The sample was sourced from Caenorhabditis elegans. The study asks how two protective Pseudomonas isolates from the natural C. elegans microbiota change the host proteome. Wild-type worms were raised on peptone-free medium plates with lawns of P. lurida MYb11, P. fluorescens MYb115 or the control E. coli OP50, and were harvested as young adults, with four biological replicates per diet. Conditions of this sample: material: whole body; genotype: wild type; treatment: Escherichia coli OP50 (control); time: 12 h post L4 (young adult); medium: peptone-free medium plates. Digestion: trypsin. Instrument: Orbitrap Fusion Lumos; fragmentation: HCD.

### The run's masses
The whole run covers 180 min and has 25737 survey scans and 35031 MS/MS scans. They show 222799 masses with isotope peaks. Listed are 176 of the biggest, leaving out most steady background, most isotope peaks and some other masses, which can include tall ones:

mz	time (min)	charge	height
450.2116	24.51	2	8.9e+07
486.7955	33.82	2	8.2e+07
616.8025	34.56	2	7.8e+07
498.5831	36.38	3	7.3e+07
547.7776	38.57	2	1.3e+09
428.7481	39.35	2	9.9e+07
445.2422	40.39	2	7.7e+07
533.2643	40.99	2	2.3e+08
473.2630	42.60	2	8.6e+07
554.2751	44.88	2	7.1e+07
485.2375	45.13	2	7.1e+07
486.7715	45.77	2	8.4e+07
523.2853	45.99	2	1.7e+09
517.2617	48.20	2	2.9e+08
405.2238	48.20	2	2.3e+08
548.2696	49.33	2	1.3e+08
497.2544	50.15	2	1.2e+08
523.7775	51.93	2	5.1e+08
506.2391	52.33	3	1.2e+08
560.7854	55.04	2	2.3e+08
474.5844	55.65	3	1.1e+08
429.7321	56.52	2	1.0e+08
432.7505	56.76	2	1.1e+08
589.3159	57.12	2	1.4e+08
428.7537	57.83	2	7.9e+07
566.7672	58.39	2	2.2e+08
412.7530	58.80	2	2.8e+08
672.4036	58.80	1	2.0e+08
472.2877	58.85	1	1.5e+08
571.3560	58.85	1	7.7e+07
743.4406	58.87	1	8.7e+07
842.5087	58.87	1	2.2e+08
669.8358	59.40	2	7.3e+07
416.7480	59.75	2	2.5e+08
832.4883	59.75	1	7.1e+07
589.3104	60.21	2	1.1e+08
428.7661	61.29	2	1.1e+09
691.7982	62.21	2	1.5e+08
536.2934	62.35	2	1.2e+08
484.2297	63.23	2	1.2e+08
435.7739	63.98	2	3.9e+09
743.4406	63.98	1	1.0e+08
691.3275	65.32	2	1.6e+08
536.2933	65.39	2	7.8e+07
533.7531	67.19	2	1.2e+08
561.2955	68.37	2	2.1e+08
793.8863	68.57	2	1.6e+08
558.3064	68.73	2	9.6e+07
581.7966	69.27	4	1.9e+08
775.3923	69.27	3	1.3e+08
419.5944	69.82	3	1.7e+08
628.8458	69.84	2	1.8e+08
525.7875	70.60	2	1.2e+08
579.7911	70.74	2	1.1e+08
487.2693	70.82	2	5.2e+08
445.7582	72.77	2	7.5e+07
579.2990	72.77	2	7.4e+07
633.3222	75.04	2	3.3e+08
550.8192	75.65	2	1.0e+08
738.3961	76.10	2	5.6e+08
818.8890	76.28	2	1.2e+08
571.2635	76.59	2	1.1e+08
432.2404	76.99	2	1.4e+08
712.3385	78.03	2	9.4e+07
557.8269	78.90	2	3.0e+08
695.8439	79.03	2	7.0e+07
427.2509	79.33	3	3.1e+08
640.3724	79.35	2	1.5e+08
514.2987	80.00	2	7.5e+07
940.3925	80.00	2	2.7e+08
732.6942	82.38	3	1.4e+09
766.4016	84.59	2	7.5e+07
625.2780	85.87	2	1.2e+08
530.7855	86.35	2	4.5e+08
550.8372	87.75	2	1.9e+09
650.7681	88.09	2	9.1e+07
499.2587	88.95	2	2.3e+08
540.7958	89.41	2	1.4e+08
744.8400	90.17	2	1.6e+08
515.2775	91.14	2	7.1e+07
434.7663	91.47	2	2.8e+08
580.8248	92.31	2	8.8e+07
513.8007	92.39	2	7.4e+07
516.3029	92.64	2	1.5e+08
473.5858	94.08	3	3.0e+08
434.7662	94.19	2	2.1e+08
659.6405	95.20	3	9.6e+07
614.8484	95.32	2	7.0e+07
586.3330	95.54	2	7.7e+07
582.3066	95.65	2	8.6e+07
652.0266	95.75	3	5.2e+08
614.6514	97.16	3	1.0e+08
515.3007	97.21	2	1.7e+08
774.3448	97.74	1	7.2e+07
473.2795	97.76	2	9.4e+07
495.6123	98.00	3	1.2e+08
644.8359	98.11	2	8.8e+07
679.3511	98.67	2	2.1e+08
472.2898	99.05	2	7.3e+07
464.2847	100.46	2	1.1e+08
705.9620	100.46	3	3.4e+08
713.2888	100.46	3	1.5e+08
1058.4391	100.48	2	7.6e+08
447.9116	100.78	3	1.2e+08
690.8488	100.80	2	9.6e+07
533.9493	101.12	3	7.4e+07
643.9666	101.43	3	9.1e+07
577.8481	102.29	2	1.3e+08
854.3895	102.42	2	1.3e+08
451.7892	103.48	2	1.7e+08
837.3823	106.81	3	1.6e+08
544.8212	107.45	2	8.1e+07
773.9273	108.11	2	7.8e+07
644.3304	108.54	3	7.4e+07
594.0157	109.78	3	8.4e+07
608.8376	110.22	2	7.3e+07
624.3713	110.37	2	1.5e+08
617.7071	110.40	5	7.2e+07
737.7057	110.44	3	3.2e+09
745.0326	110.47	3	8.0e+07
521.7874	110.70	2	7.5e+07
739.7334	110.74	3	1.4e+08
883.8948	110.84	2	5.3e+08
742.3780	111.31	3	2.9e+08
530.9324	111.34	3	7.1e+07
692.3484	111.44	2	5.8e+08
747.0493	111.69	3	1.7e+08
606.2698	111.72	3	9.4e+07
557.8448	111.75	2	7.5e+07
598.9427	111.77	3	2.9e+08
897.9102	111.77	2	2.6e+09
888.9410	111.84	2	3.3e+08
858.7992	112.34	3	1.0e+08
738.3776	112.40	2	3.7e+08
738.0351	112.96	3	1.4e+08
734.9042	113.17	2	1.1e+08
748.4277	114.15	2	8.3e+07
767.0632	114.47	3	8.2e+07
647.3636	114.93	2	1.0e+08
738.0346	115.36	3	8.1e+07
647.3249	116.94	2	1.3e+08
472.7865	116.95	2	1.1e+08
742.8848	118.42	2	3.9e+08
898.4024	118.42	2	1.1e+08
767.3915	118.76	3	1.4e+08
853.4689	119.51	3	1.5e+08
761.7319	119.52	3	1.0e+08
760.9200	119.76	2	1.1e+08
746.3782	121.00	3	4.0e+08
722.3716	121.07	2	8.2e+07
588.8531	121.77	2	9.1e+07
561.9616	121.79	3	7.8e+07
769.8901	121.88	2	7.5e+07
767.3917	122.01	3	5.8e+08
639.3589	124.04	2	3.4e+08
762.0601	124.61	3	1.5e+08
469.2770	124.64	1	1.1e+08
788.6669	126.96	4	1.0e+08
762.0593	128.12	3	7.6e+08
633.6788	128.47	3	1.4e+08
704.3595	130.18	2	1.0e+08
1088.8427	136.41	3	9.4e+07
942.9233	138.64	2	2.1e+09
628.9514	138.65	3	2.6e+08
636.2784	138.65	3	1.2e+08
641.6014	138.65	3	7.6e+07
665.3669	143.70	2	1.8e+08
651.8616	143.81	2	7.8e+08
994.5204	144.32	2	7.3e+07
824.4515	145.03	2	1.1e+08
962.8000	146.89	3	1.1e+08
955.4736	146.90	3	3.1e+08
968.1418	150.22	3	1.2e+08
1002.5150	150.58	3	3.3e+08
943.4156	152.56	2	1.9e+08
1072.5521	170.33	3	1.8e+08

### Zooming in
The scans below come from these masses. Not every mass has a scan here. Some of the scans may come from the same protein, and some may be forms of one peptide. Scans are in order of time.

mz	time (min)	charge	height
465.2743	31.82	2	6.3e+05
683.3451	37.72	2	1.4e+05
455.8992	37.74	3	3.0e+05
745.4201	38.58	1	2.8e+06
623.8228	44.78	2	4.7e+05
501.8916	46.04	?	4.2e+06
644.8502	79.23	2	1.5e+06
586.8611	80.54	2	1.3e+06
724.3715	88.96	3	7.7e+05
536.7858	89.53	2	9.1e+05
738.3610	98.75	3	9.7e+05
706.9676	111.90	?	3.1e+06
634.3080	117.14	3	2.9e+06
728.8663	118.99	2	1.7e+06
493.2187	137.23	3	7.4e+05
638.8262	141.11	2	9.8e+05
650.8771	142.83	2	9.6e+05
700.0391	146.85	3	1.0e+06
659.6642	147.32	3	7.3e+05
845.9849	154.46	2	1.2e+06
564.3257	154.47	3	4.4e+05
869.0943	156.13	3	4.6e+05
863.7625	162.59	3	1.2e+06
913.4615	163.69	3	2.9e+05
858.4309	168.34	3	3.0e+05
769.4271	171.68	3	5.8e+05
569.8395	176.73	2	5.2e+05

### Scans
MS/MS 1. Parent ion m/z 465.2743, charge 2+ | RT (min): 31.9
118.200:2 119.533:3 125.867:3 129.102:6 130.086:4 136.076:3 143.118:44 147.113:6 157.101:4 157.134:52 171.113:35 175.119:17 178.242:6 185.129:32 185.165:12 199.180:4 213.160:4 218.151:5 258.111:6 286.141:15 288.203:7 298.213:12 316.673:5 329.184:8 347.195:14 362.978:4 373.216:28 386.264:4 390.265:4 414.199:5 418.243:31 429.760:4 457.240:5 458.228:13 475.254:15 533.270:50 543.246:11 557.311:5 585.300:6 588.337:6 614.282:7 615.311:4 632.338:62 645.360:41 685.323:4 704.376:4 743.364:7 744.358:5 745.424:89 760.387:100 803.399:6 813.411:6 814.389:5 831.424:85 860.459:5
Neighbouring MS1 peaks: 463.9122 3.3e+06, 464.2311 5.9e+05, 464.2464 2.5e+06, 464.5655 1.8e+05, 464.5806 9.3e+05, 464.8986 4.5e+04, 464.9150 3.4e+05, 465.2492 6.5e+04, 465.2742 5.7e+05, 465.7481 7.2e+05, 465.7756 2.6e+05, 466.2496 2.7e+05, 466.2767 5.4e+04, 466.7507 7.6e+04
Hits:
* AILVDKDR: fairly confident
Source protein: 3-hydroxyisobutyryl-CoA hydrolase, mitochondrial (hach-1, Q19278)
Ion assignments: 745.42: y6 | 632.34: y5 | 157.13: a2 | 533.27: y4 | 185.13: b2 | 418.24: y3 | 373.22: y6++ | 175.12: y1 | 458.23: internal VDKD | 185.17: internal LV-CO | 298.21: b3 | 316.67: y5++ | 213.16: internal LV | 429.76: y7++ | 615.31: y5-NH3
Probably co-isolated: VADGLQEAK (2+, m/z 465.75): 147.11: y1 | 171.11: b2 | 218.15: y2 | 286.14: b3 | 347.20: y3 | 475.25: y4 | 588.34: y5 | 645.36: y6 | 760.39: y7 | 831.42: y8

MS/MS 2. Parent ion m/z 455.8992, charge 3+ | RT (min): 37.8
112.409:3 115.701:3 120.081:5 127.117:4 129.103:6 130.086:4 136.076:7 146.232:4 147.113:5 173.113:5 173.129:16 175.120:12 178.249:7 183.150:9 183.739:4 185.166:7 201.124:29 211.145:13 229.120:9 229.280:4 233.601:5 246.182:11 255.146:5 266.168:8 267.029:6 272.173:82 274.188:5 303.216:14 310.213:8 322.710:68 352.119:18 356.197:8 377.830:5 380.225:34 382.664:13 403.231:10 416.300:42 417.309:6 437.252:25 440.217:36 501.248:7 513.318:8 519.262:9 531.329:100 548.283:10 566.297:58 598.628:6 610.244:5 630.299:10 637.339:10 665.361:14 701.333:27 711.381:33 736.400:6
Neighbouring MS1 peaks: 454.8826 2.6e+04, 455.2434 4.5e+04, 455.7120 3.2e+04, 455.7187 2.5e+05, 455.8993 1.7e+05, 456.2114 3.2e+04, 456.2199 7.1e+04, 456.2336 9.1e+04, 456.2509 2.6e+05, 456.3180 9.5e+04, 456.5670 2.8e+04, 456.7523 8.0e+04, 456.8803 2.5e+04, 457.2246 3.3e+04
Hits:
* KPM[+15.9949]EQAVEYVR: confident
Source protein: Alcohol dehydrogenase 1 (adh-1, Q17334)
Ion assignments: 566.30: y4 | 701.33: b6 | 437.25: y3 | 665.36: y5 | 175.12: y1 | 630.30: b5 | 548.28: y4-H2O | 136.08: imm Y | 736.40: y6 | 274.19: y2

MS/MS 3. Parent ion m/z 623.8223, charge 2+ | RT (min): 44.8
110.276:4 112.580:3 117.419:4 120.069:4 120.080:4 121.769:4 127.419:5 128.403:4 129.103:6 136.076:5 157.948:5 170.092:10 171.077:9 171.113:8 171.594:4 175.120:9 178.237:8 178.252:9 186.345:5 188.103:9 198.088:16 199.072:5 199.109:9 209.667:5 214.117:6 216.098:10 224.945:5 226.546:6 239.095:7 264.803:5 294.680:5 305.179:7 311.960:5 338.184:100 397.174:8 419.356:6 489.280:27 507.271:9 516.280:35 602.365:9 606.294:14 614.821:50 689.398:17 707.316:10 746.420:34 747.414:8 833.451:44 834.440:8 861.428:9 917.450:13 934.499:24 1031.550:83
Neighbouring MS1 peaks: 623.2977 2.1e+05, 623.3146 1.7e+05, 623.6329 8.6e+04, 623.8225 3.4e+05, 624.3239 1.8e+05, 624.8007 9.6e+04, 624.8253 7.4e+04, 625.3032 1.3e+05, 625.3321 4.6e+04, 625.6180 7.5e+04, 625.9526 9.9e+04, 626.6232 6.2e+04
Hits:
* QSPTSGSLGGVTR: confident
Source protein: Methylmalonic aciduria type A homolog, mitochondrial (mmaa-1, Q22111)
Ion assignments: 1031.55: y11 | 614.82: parent-H2O++ | 833.45: y9 | 516.28: y11++ | 746.42: y8 | 489.28: y5 | 934.50: y10 | 689.40: y7 | 198.09: b2-H2O | 216.10: b2 | 602.37: y6 | 175.12: y1 | 507.27: y11-H2O++ | 199.11: internal PT | 188.10: a2 | 171.11: internal LG | 397.17: b4-NH3 | 214.12: internal GGV | 199.07: b2-NH3

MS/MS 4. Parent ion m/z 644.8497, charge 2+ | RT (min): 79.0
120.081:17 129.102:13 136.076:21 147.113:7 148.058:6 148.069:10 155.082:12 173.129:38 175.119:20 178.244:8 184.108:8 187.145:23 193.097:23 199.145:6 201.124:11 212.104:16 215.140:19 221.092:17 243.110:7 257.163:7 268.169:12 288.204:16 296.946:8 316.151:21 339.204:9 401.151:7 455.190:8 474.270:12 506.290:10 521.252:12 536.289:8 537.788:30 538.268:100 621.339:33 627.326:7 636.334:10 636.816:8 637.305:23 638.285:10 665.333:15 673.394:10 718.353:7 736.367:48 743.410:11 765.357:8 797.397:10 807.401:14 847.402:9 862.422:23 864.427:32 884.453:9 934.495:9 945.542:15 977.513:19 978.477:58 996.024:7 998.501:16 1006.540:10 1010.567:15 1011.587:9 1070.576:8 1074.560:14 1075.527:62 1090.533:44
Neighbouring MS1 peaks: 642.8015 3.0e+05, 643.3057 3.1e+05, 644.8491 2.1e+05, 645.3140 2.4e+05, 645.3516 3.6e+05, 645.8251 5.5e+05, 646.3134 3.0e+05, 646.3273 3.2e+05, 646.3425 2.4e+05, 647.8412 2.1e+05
Hits:
* ITPGLAAETM[+15.9949]IR: fairly confident
Source protein: Methylmalonic aciduria type A homolog, mitochondrial (mmaa-1, Q22111)
Ion assignments: 736.37: y6 | 537.79: y10++ | 187.15: a2 | 175.12: y1 | 215.14: b2 | 977.51: y9 | 288.20: y2 | 1010.57: y10-CH4SO | 665.33: y5 | 1074.56: y10 | 807.40: y7 | 268.17: internal PGL | 743.41: y7-CH4SO | 636.33: parent-NH3++ | 339.20: internal PGLA | 536.29: y4 | 718.35: y6-H2O
Probably co-isolated: LTPNQDFGEIR (2+, m/z 645.33): 474.27: y4 | 621.34: y5 | 864.43: y7 | 1075.53: y9

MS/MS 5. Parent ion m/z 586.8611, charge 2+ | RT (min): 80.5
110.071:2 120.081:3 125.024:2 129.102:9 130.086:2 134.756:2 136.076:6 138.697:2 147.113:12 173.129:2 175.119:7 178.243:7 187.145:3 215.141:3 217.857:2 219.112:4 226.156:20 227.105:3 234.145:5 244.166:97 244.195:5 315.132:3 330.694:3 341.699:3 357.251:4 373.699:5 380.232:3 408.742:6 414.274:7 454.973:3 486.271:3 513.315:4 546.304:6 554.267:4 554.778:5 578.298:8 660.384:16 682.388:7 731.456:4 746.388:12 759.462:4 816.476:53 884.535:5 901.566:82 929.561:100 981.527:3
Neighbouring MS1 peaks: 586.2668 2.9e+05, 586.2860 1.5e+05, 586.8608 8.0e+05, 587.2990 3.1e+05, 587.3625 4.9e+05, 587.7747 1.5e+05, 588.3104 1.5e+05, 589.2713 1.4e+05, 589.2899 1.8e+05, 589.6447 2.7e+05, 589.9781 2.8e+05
Hits:
* RGTVVFVGLPK: confident
Source protein: Alcohol dehydrogenase 1 (adh-1, Q17334) (or a close relative)
Ion assignments: 929.56: b9 | 244.17: y2 | 901.57: a9 | 816.48: b8 | 226.16: y2-H2O | 660.38: b6 | 147.11: y1 | 129.10: y1-H2O | 414.27: y4 | 408.74: b8++ | 357.25: y3 | 513.32: b5 | 759.46: b7 | 731.46: a7 | 380.23: b7++ | 120.08: imm F | 330.69: b6++ | 130.09: y1-NH3

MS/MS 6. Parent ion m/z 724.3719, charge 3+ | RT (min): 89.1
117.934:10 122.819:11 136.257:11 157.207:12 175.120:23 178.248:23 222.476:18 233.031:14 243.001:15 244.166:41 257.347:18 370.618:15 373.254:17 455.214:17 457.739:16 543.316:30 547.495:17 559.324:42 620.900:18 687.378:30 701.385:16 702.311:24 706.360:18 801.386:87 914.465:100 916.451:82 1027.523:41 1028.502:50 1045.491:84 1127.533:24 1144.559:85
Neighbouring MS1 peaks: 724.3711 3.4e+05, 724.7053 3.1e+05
Hits:
* M[+15.9949]AKPEEVLIVENDQGEVVR: confident
Source protein: Importin N-terminal domain-containing protein (xpo-1, Q23089)
Ion assignments: 914.47: b8 | 801.39: b7 | 1144.56: y10 | 1045.49: y9 | 916.45: y8 | 559.32: y5 | 687.38: y6 | 1127.53: y10-NH3 | 702.31: b6 | 175.12: y1 | 455.21: internal PEEV | 373.25: y3 | 457.74: b8++

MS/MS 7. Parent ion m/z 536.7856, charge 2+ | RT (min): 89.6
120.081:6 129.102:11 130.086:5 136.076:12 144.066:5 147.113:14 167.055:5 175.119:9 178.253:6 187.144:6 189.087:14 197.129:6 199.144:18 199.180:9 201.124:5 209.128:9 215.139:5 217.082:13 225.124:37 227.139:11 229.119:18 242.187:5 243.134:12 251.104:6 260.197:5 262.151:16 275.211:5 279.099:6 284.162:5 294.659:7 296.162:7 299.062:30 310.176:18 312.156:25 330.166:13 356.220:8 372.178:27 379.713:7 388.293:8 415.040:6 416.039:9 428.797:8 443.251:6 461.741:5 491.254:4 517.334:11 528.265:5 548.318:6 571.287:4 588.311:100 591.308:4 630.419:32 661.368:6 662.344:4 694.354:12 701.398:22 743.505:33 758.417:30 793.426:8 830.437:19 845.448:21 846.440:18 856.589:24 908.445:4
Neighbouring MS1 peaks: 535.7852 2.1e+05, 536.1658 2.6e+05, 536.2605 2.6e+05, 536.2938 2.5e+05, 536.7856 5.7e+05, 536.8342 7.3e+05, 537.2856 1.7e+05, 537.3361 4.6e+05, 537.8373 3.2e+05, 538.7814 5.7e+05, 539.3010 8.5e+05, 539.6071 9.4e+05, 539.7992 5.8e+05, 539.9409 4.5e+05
Hits:
* [+42.0106]-TVELPSTQR: confident
Source protein: Alcohol dehydrogenase 1 (adh-1, Q17334)
Ion assignments: 588.31: y5 | 225.12: b2-H2O | 372.18: b3 | 701.40: y6 | 830.44: y7 | 243.13: b2 | 175.12: y1 | 294.66: y5++ | 144.07: b1 | 215.14: a2 | 491.25: y4 | 571.29: y5-NH3

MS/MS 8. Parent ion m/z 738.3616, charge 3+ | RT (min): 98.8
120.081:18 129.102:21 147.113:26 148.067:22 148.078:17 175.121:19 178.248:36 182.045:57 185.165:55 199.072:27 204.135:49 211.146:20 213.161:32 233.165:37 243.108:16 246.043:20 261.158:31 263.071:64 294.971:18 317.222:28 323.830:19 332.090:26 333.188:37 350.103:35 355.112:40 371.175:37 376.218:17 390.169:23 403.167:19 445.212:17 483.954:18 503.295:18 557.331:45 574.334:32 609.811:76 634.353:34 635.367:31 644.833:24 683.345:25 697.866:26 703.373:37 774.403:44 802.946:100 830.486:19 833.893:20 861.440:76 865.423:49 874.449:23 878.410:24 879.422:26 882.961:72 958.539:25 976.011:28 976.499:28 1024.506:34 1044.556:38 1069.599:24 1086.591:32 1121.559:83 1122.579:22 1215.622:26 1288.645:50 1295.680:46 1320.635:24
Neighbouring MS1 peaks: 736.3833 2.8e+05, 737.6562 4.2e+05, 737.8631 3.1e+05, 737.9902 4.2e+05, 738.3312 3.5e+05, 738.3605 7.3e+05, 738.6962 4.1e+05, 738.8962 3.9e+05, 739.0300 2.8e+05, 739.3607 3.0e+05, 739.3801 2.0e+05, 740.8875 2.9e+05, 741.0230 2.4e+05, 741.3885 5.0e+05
Hits:
* DM[+15.9949]SVC[+57.0215]PLVGGHEGAGSVVQIGK: fairly confident
Source protein: Alcohol dehydrogenase 1 (adh-1, Q17334)
Ion assignments: 802.95: y17++ | 882.96: y18++ | 263.07: b2 | 204.14: y2 | 1295.68: y14 | 371.18: internal C[+57.0215]PL | 350.10: b3 | 976.01: y20++ | 317.22: y3 | 199.07: b2-CH4SO | 332.09: b3-H2O | 147.11: y1 | 874.45: y18-NH3++ | 129.10: y1-H2O

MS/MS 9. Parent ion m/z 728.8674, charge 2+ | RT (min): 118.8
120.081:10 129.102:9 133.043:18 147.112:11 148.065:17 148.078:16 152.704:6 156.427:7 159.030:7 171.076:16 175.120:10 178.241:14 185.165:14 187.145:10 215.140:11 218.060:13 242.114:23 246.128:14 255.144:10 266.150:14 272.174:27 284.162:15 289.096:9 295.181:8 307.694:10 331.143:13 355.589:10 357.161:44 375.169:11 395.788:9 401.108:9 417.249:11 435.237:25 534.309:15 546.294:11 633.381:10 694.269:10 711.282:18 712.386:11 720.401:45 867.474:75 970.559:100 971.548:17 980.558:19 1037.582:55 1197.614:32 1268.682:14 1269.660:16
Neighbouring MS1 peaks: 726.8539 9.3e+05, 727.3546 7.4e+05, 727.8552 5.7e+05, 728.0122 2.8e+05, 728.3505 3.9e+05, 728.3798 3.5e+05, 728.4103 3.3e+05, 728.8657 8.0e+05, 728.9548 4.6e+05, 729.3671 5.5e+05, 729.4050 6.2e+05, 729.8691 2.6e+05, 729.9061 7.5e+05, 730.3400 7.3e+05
Hits:
* TSAC[+57.0215]GLFSVVYPR: confident
Source protein: Probable serine/threonine-protein phosphatase PP2A regulatory subunit (paa-1, Q09543)
Ion assignments: 867.47: y7 | 1037.58: y9 | 720.40: y6 | 1197.61: y10 | 272.17: y2 | 435.24: y3 | 242.11: b3-H2O | 980.56: y8 | 133.04: imm C(cam) | 171.08: b2-H2O | 534.31: y4 | 218.06: internal C[+57.0215]G | 331.14: internal C[+57.0215]GL | 633.38: y5 | 120.08: imm F | 255.14: y2-NH3 | 175.12: y1 | 289.10: internal AC[+57.0215]G

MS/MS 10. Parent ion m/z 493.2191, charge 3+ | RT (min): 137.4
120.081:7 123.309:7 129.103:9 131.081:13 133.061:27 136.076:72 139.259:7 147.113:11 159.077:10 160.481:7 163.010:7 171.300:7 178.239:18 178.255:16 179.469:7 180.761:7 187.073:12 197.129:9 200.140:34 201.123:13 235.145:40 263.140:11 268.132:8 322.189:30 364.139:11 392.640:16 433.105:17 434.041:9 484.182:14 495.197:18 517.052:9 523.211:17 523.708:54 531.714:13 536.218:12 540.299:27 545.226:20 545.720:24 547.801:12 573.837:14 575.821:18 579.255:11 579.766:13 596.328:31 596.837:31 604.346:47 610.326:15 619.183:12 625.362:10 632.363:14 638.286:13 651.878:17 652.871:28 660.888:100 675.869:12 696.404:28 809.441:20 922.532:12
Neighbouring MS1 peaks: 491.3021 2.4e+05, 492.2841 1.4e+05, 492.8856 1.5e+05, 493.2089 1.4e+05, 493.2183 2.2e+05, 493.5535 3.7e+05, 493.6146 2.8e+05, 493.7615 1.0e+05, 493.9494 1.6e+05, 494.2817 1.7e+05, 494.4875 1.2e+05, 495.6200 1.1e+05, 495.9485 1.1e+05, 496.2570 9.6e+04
Hits: no reliable match

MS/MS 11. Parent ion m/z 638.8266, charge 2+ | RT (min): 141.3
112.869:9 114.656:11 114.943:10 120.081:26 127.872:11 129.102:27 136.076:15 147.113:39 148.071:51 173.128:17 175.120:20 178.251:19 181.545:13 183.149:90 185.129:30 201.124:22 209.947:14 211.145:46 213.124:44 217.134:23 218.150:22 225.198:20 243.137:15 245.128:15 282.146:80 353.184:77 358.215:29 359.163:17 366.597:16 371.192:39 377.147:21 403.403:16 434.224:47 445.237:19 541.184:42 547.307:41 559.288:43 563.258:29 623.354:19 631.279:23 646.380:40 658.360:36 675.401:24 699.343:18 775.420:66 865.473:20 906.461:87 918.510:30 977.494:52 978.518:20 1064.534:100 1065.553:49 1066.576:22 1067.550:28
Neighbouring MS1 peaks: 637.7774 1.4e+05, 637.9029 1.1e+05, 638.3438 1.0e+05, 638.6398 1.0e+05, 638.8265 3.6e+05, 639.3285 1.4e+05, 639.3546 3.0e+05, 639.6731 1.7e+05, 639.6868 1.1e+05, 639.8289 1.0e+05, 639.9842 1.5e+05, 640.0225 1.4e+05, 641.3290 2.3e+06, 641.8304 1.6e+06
Hits:
* [+42.0106]-AVSAMEVLSEAK: confident
Source protein: Importin N-terminal domain-containing protein (xpo-1, Q23089)
Ion assignments: 1064.53: y10 | 906.46: y8 | 282.15: b3-H2O | 353.18: b4-H2O | 775.42: y7 | 977.49: y9 | 434.22: y4 | 213.12: b2 | 547.31: y5 | 646.38: y6 | 147.11: y1 | 371.19: b4 | 185.13: a2 | 129.10: y1-H2O | 631.28: b6 | 218.15: y2 | 201.12: y2-NH3

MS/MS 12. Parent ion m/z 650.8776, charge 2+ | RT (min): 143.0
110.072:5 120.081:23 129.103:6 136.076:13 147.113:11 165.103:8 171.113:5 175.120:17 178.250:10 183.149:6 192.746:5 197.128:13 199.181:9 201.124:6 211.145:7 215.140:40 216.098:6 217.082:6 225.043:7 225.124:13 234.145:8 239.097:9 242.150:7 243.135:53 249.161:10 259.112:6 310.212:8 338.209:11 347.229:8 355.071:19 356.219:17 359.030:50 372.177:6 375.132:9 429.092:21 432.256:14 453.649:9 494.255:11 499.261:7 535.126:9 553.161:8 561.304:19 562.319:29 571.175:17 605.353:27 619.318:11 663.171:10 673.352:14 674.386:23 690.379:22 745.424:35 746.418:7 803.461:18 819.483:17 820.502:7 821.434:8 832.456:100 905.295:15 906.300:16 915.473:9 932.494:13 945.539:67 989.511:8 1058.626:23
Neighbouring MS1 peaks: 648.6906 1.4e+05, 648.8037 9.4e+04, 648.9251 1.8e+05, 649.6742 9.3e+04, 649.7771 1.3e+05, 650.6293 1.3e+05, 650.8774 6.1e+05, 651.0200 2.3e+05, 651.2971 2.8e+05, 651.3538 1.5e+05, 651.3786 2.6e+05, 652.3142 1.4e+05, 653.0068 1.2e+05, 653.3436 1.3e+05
Hits:
* ELILSALEGLSR: confident
Source protein: Uso1_p115_head domain-containing protein (uso-1, G5EGG0)
Ion assignments: 832.46: y8 | 945.54: y9 | 243.14: b2 | 215.14: a2 | 745.42: y7 | 1058.63: y10 | 674.39: y6 | 561.30: y5 | 175.12: y1 | 356.22: b3 | 432.26: y4 | 225.12: b2-H2O | 338.21: b3-H2O | 201.12: internal LS | 171.11: internal GL

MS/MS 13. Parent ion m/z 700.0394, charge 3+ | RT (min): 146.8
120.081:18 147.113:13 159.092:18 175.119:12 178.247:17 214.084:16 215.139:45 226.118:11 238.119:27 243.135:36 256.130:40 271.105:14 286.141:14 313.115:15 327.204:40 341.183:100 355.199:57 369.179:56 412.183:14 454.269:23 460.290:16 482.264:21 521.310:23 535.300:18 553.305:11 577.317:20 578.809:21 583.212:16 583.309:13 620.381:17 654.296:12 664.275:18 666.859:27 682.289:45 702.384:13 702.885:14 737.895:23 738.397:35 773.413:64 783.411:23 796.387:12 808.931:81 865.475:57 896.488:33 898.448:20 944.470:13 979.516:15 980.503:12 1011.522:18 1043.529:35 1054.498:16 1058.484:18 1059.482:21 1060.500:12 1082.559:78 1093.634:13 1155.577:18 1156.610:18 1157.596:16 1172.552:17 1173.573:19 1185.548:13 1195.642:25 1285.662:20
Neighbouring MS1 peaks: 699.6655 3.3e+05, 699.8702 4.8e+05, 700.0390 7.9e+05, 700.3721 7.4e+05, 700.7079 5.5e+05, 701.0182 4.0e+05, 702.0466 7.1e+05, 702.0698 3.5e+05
Hits:
* [-17.0265]-QSGILAAAAHIALDHADATIR: confident
Source protein: Uncharacterized protein R102.4 (R102.4, Q21890)
Ion assignments: 341.18: a4 | 808.93: y16++ | 1082.56: y10 | 773.41: y15++ | 865.48: y17++ | 369.18: b4 | 327.20: internal LAAA | 738.40: y14++ 13C | 666.86: y12++ | 1195.64: y11 | 737.90: y14++ | 454.27: a5 | 783.41: y7 | 482.26: b5 | 898.45: y8 | 1011.52: y9 | 535.30: b12-H2O++ | 460.29: y4 | 702.89: y13++ 13C | 702.38: y13++ | 175.12: y1 | 553.31: b6

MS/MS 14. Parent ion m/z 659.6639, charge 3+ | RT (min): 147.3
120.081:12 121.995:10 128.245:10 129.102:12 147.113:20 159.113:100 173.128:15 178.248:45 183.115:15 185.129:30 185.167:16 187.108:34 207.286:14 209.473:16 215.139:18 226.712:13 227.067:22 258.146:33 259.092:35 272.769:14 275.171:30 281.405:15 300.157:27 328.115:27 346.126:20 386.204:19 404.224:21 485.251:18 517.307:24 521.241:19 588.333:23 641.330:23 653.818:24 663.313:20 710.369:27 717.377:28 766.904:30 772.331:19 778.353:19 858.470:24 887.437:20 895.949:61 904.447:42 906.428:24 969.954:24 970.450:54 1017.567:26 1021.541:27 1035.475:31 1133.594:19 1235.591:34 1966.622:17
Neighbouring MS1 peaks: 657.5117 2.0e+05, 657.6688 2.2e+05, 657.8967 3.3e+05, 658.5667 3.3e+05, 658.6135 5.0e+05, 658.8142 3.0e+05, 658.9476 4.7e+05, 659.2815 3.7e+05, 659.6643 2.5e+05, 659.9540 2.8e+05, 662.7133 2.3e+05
Hits:
* SVEEILASLEKDGSDWAK: confident
Source protein: 3-hydroxyisobutyryl-CoA hydrolase, mitochondrial (hach-1, Q19278)
Ion assignments: 159.11: a2 | 895.95: y16++ | 1235.59: y11 | 187.11: b2 | 1035.48: y9 | 766.90: y14++ | 710.37: y13++ | 906.43: y8 | 653.82: y12++ | 404.22: y3 | 147.11: y1 | 663.31: y6 | 887.44: y16-NH3++ | 129.10: y1-H2O

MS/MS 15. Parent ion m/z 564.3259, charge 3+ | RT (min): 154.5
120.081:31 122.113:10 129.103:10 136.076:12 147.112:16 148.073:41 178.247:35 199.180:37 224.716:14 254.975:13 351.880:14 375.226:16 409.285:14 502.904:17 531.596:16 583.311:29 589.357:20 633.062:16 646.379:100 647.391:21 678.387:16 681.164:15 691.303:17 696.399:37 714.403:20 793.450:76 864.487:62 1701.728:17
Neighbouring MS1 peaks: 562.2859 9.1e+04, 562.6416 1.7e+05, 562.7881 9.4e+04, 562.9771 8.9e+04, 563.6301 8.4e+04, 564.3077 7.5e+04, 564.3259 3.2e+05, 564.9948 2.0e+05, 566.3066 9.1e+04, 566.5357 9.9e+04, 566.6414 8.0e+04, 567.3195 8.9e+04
Hits:
* LLTVESAIAFGTLLDK: fairly confident
Source protein: Probable serine/threonine-protein phosphatase PP2A regulatory subunit (paa-1, Q09543)
Ion assignments: 646.38: y6 | 793.45: y7 | 864.49: y8 | 696.40: b7-H2O | 199.18: a2 | 120.08: imm F | 589.36: y5 | 714.40: b7 | 375.23: y3 | 147.11: y1 | 409.29: b4-H2O | 129.10: y1-H2O

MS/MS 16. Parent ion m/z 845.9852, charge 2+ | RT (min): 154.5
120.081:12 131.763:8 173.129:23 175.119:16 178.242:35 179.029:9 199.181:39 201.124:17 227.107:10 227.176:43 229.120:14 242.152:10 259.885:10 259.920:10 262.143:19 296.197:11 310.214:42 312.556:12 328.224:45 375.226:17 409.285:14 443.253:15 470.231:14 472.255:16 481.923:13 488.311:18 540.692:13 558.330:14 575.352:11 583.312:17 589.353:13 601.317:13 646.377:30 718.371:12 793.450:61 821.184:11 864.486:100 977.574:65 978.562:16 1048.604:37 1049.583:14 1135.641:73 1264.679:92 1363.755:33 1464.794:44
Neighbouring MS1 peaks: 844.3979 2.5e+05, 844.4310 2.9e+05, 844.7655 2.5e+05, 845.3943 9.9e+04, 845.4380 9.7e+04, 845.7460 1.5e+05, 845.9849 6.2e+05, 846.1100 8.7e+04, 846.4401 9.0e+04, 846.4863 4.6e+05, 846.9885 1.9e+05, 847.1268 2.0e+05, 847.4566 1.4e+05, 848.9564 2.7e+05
Same neutral mass as scan 15, in a different charge state and at about the same time. The peaks in common include that scan's y3, y5, y6, y7 and y8.
Hits:
* LLTVESAIAFGTLLDK: confident
Source protein: Probable serine/threonine-protein phosphatase PP2A regulatory subunit (paa-1, Q09543)
Ion assignments: 864.49: y8 | 1264.68: y12 | 1135.64: y11 | 977.57: y9 | 793.45: y7 | 328.22: b3 | 1464.79: y14 | 227.18: b2 | 310.21: b3-H2O | 199.18: a2 | 1048.60: y10 | 1363.76: y13 | 646.38: y6 | 173.13: internal TV-CO | 262.14: y2 | 488.31: y4 | 201.12: internal TV | 375.23: y3 | 443.25: internal LTVE | 409.29: b4-H2O | 229.12: internal VE | 589.35: y5 | 120.08: imm F

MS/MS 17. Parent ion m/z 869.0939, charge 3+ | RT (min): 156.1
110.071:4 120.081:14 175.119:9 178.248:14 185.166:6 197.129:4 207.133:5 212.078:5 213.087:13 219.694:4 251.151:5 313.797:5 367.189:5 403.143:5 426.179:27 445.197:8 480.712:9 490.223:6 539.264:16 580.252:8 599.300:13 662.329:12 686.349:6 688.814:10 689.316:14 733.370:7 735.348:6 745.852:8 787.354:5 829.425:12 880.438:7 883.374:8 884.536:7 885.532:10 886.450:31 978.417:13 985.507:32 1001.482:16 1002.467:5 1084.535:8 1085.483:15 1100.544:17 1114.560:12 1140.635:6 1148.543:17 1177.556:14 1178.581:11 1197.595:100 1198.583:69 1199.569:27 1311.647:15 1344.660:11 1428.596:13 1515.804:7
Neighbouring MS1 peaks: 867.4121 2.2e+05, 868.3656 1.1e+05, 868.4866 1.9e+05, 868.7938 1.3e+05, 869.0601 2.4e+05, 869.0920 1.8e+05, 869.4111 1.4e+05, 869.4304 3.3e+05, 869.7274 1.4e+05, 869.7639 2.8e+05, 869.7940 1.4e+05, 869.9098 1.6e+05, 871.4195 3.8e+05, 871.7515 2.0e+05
Hits:
* TM[+15.9949]LAM[+15.9949]PETALGLFPDVGGSYFLSR: fairly confident
Source protein: 3-hydroxyisobutyryl-CoA hydrolase, mitochondrial (hach-1, Q19278)
Ion assignments: 1197.60: y11 | 985.51: y9 | 886.45: y8 | 1100.54: y10 | 1148.54: b11 | 120.08: imm F | 599.30: y11++ | 978.42: b9 | 829.43: y7 | 1344.66: y12 | 175.12: y1 | 1084.54: b11-CH4SO | 580.25: b5

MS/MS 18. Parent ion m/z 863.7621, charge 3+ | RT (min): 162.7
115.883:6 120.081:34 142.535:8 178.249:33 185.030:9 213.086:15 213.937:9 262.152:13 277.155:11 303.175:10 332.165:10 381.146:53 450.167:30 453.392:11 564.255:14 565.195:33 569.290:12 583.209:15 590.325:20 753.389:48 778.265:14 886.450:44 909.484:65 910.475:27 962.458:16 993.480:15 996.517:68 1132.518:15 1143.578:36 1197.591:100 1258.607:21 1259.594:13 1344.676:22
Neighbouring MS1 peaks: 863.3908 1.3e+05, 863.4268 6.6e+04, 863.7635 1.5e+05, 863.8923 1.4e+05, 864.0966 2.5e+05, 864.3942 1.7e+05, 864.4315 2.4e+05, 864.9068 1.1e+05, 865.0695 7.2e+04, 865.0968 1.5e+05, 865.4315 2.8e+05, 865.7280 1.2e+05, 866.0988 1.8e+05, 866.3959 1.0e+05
Relative to scan 17, the neutral mass is about 16.00 Da lighter. Shared peaks include scan 17's y8, y11 and y12. Moved by the same mass: that scan's b5 to 564.26.
Hits:
* TMLAM[+15.9949]PETALGLFPDVGGSYFLSR: tentative
* TM[+15.9949]LAMPETALGLFPDVGGSYFLSR: doubtful
The fragments leave the site open.
Source protein: 3-hydroxyisobutyryl-CoA hydrolase, mitochondrial (hach-1, Q19278)
Ion assignments under the best match: 1197.59: y11 | 886.45: y8 | 120.08: imm F | 1344.68: y12 | 1132.52: b11 | 564.26: b5 | 262.15: y2 | 332.17: internal LAM[+15.9949]

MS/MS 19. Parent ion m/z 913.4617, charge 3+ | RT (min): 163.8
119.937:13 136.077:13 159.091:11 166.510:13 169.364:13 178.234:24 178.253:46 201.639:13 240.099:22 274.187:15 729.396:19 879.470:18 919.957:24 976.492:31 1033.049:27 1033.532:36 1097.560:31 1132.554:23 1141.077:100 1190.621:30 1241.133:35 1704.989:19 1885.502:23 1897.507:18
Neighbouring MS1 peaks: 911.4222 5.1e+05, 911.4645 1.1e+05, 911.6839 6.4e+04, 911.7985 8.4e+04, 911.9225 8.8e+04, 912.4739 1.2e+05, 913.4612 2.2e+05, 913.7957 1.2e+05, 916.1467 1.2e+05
Hits:
* EQTVSELLPIYMQLLNDQTPEVR, carrying a sodium ion in place of a proton (+21.982 Da) at an undetermined site: tentative
Source protein: Probable serine/threonine-protein phosphatase PP2A regulatory subunit (paa-1, Q09543), if the peptide is right
Ion assignments: 1141.08: y19++ | 1241.13: y21++ | 1097.56: y18++ | 976.49: y16++ | 1190.62: y20++ | 1033.05: y17++ | 919.96: y15++ | 1132.55: y19-NH3++ | 240.10: b2-H2O | 274.19: y2 | 136.08: imm Y

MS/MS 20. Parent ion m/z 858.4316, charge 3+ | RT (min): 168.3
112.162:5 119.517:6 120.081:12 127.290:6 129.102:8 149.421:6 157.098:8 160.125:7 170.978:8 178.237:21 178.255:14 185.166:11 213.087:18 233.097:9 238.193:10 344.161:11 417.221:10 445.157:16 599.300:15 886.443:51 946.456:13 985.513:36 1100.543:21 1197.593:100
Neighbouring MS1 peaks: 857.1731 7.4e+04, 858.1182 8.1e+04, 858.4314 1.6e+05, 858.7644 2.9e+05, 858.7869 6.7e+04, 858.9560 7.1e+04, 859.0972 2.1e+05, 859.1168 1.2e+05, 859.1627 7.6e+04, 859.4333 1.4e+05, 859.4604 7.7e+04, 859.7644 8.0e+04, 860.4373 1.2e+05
Against scan 17, this peptide measures about 31.99 Da lighter. Shared peaks include scan 17's y8, y9, y10, y11 and y11++.
Hits:
* TMLAMPETALGLFPDVGGSYFLSR: fairly confident
Source protein: 3-hydroxyisobutyryl-CoA hydrolase, mitochondrial (hach-1, Q19278)
Ion assignments: 1197.59: y11 | 886.44: y8 | 985.51: y9 | 1100.54: y10 | 213.09: internal PD | 599.30: y11++ | 120.08: imm F | 417.22: b4 | 233.10: b2 | 157.10: internal VG | 129.10: internal VG-CO

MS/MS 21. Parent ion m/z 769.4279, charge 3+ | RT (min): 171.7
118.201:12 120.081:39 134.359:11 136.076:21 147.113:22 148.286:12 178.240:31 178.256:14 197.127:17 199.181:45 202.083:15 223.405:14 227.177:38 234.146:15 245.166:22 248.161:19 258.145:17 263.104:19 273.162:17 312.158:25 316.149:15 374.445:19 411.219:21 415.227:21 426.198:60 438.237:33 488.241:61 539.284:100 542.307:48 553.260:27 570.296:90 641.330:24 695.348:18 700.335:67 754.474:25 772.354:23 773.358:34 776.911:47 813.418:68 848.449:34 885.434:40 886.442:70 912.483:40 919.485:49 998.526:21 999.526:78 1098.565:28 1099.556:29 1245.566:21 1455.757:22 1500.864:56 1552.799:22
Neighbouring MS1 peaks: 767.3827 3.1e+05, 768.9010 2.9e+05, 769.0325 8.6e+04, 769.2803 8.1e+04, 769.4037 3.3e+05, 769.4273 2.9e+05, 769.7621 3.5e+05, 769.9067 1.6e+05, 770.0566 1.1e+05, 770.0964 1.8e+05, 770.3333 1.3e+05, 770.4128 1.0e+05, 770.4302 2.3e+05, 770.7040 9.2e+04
Hits:
* LILDSIVPPLFDAVLFDYQK: confident
Source protein: Importin N-terminal domain-containing protein (xpo-1, Q23089)
Ion assignments: 570.30: internal PPLFD | 813.42: y6 | 700.34: y5 | 776.91: y13++ | 199.18: a2 | 912.48: y7 | 120.08: imm F | 227.18: b2 | 438.24: y3 | 1098.57: y9 | 553.26: y4 | 754.47: b7 | 641.33: internal PPLFDA | 147.11: y1 | 1552.80: y13 | 1455.76: y12 | 136.08: imm Y | 258.15: y2-NH3 | 316.15: internal LDS

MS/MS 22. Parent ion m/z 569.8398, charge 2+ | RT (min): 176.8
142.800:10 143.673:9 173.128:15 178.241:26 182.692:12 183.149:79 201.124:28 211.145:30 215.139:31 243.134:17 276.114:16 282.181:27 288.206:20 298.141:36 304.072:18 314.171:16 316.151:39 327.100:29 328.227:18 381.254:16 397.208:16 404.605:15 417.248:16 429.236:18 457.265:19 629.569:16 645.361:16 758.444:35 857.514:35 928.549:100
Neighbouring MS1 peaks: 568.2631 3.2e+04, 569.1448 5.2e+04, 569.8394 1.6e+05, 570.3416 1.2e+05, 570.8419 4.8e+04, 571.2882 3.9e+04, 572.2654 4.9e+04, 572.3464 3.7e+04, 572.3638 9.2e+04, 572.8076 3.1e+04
Hits:
* PIAVLIDELR: fairly confident
Source protein: Probable serine/threonine-protein phosphatase PP2A regulatory subunit (paa-1, Q09543)
Ion assignments: 928.55: y8 | 183.15: a2 | 857.51: y7 | 758.44: y6 | 215.14: internal EL-CO | 211.15: b2 | 282.18: b3 | 288.21: y2 | 243.13: internal EL | 645.36: y5 | 417.25: y3 | 381.25: b4

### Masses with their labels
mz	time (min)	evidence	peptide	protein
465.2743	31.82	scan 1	AILVDKDR	hach-1
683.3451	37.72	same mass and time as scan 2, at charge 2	KPM[+15.9949]EQAVEYVR	adh-1
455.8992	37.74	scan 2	KPM[+15.9949]EQAVEYVR	adh-1
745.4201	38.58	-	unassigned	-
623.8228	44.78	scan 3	QSPTSGSLGGVTR	mmaa-1
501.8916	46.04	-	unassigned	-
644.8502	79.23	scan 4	ITPGLAAETM[+15.9949]IR	mmaa-1
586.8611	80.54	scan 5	RGTVVFVGLPK	adh-1 (or a close relative)
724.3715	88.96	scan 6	M[+15.9949]AKPEEVLIVENDQGEVVR	xpo-1
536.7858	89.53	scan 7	[+42.0106]-TVELPSTQR	adh-1
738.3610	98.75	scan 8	DM[+15.9949]SVC[+57.0215]PLVGGHEGAGSVVQIGK	adh-1
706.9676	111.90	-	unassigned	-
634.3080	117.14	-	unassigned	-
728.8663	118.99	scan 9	TSAC[+57.0215]GLFSVVYPR	paa-1
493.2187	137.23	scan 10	unassigned	-
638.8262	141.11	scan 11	[+42.0106]-AVSAMEVLSEAK	xpo-1
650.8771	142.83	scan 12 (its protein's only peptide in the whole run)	ELILSALEGLSR	uso-1 (rests on one peptide)
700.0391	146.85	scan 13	[-17.0265]-QSGILAAAAHIALDHADATIR	R102.4
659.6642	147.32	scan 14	SVEEILASLEKDGSDWAK	hach-1
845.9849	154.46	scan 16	LLTVESAIAFGTLLDK	paa-1
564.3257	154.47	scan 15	LLTVESAIAFGTLLDK	paa-1
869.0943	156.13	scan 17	TM[+15.9949]LAM[+15.9949]PETALGLFPDVGGSYFLSR	hach-1
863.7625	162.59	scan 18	TMLAM[+15.9949]PETALGLFPDVGGSYFLSR (site uncertain)	hach-1
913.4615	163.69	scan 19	EQTVSELLPIYMQLLNDQTPEVR with a sodium ion in place of a proton (+21.982 Da); the site is not settled (only a guess)	paa-1, if the peptide is right
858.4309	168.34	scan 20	TMLAMPETALGLFPDVGGSYFLSR	hach-1
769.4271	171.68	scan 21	LILDSIVPPLFDAVLFDYQK	xpo-1
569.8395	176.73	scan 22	PIAVLIDELR	paa-1

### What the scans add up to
- Scans 1, 14, 17, 18 and 20: 3 peptides of 3-hydroxyisobutyryl-CoA hydrolase, mitochondrial (hach-1, Q19278). These scans cover residues 166-189, 275-292 and 347-354 of its 386 residues.
- Scans 2, 5, 7 and 8: 4 peptides of Alcohol dehydrogenase 1 (adh-1, Q17334). These scans cover residues 2-10, 59-80, 252-262 and 264-274 of its 349 residues. 1 of the peptides could also come from a close relative.
- Scans 3 and 4: 2 peptides of Methylmalonic aciduria type A homolog, mitochondrial (mmaa-1, Q22111). These scans cover residues 192-204 and 383-394 of its 399 residues.
- Scans 6, 11 and 21: 3 peptides of Importin N-terminal domain-containing protein (xpo-1, Q23089). These scans cover residues 2-13, 434-452 and 781-800 of its 1080 residues.
- Scans 9, 15, 16 and 22: 3 peptides of Probable serine/threonine-protein phosphatase PP2A regulatory subunit (paa-1, Q09543). These scans cover residues 14-23, 147-159 and 224-239 of its 590 residues. Scan 19 may belong here too.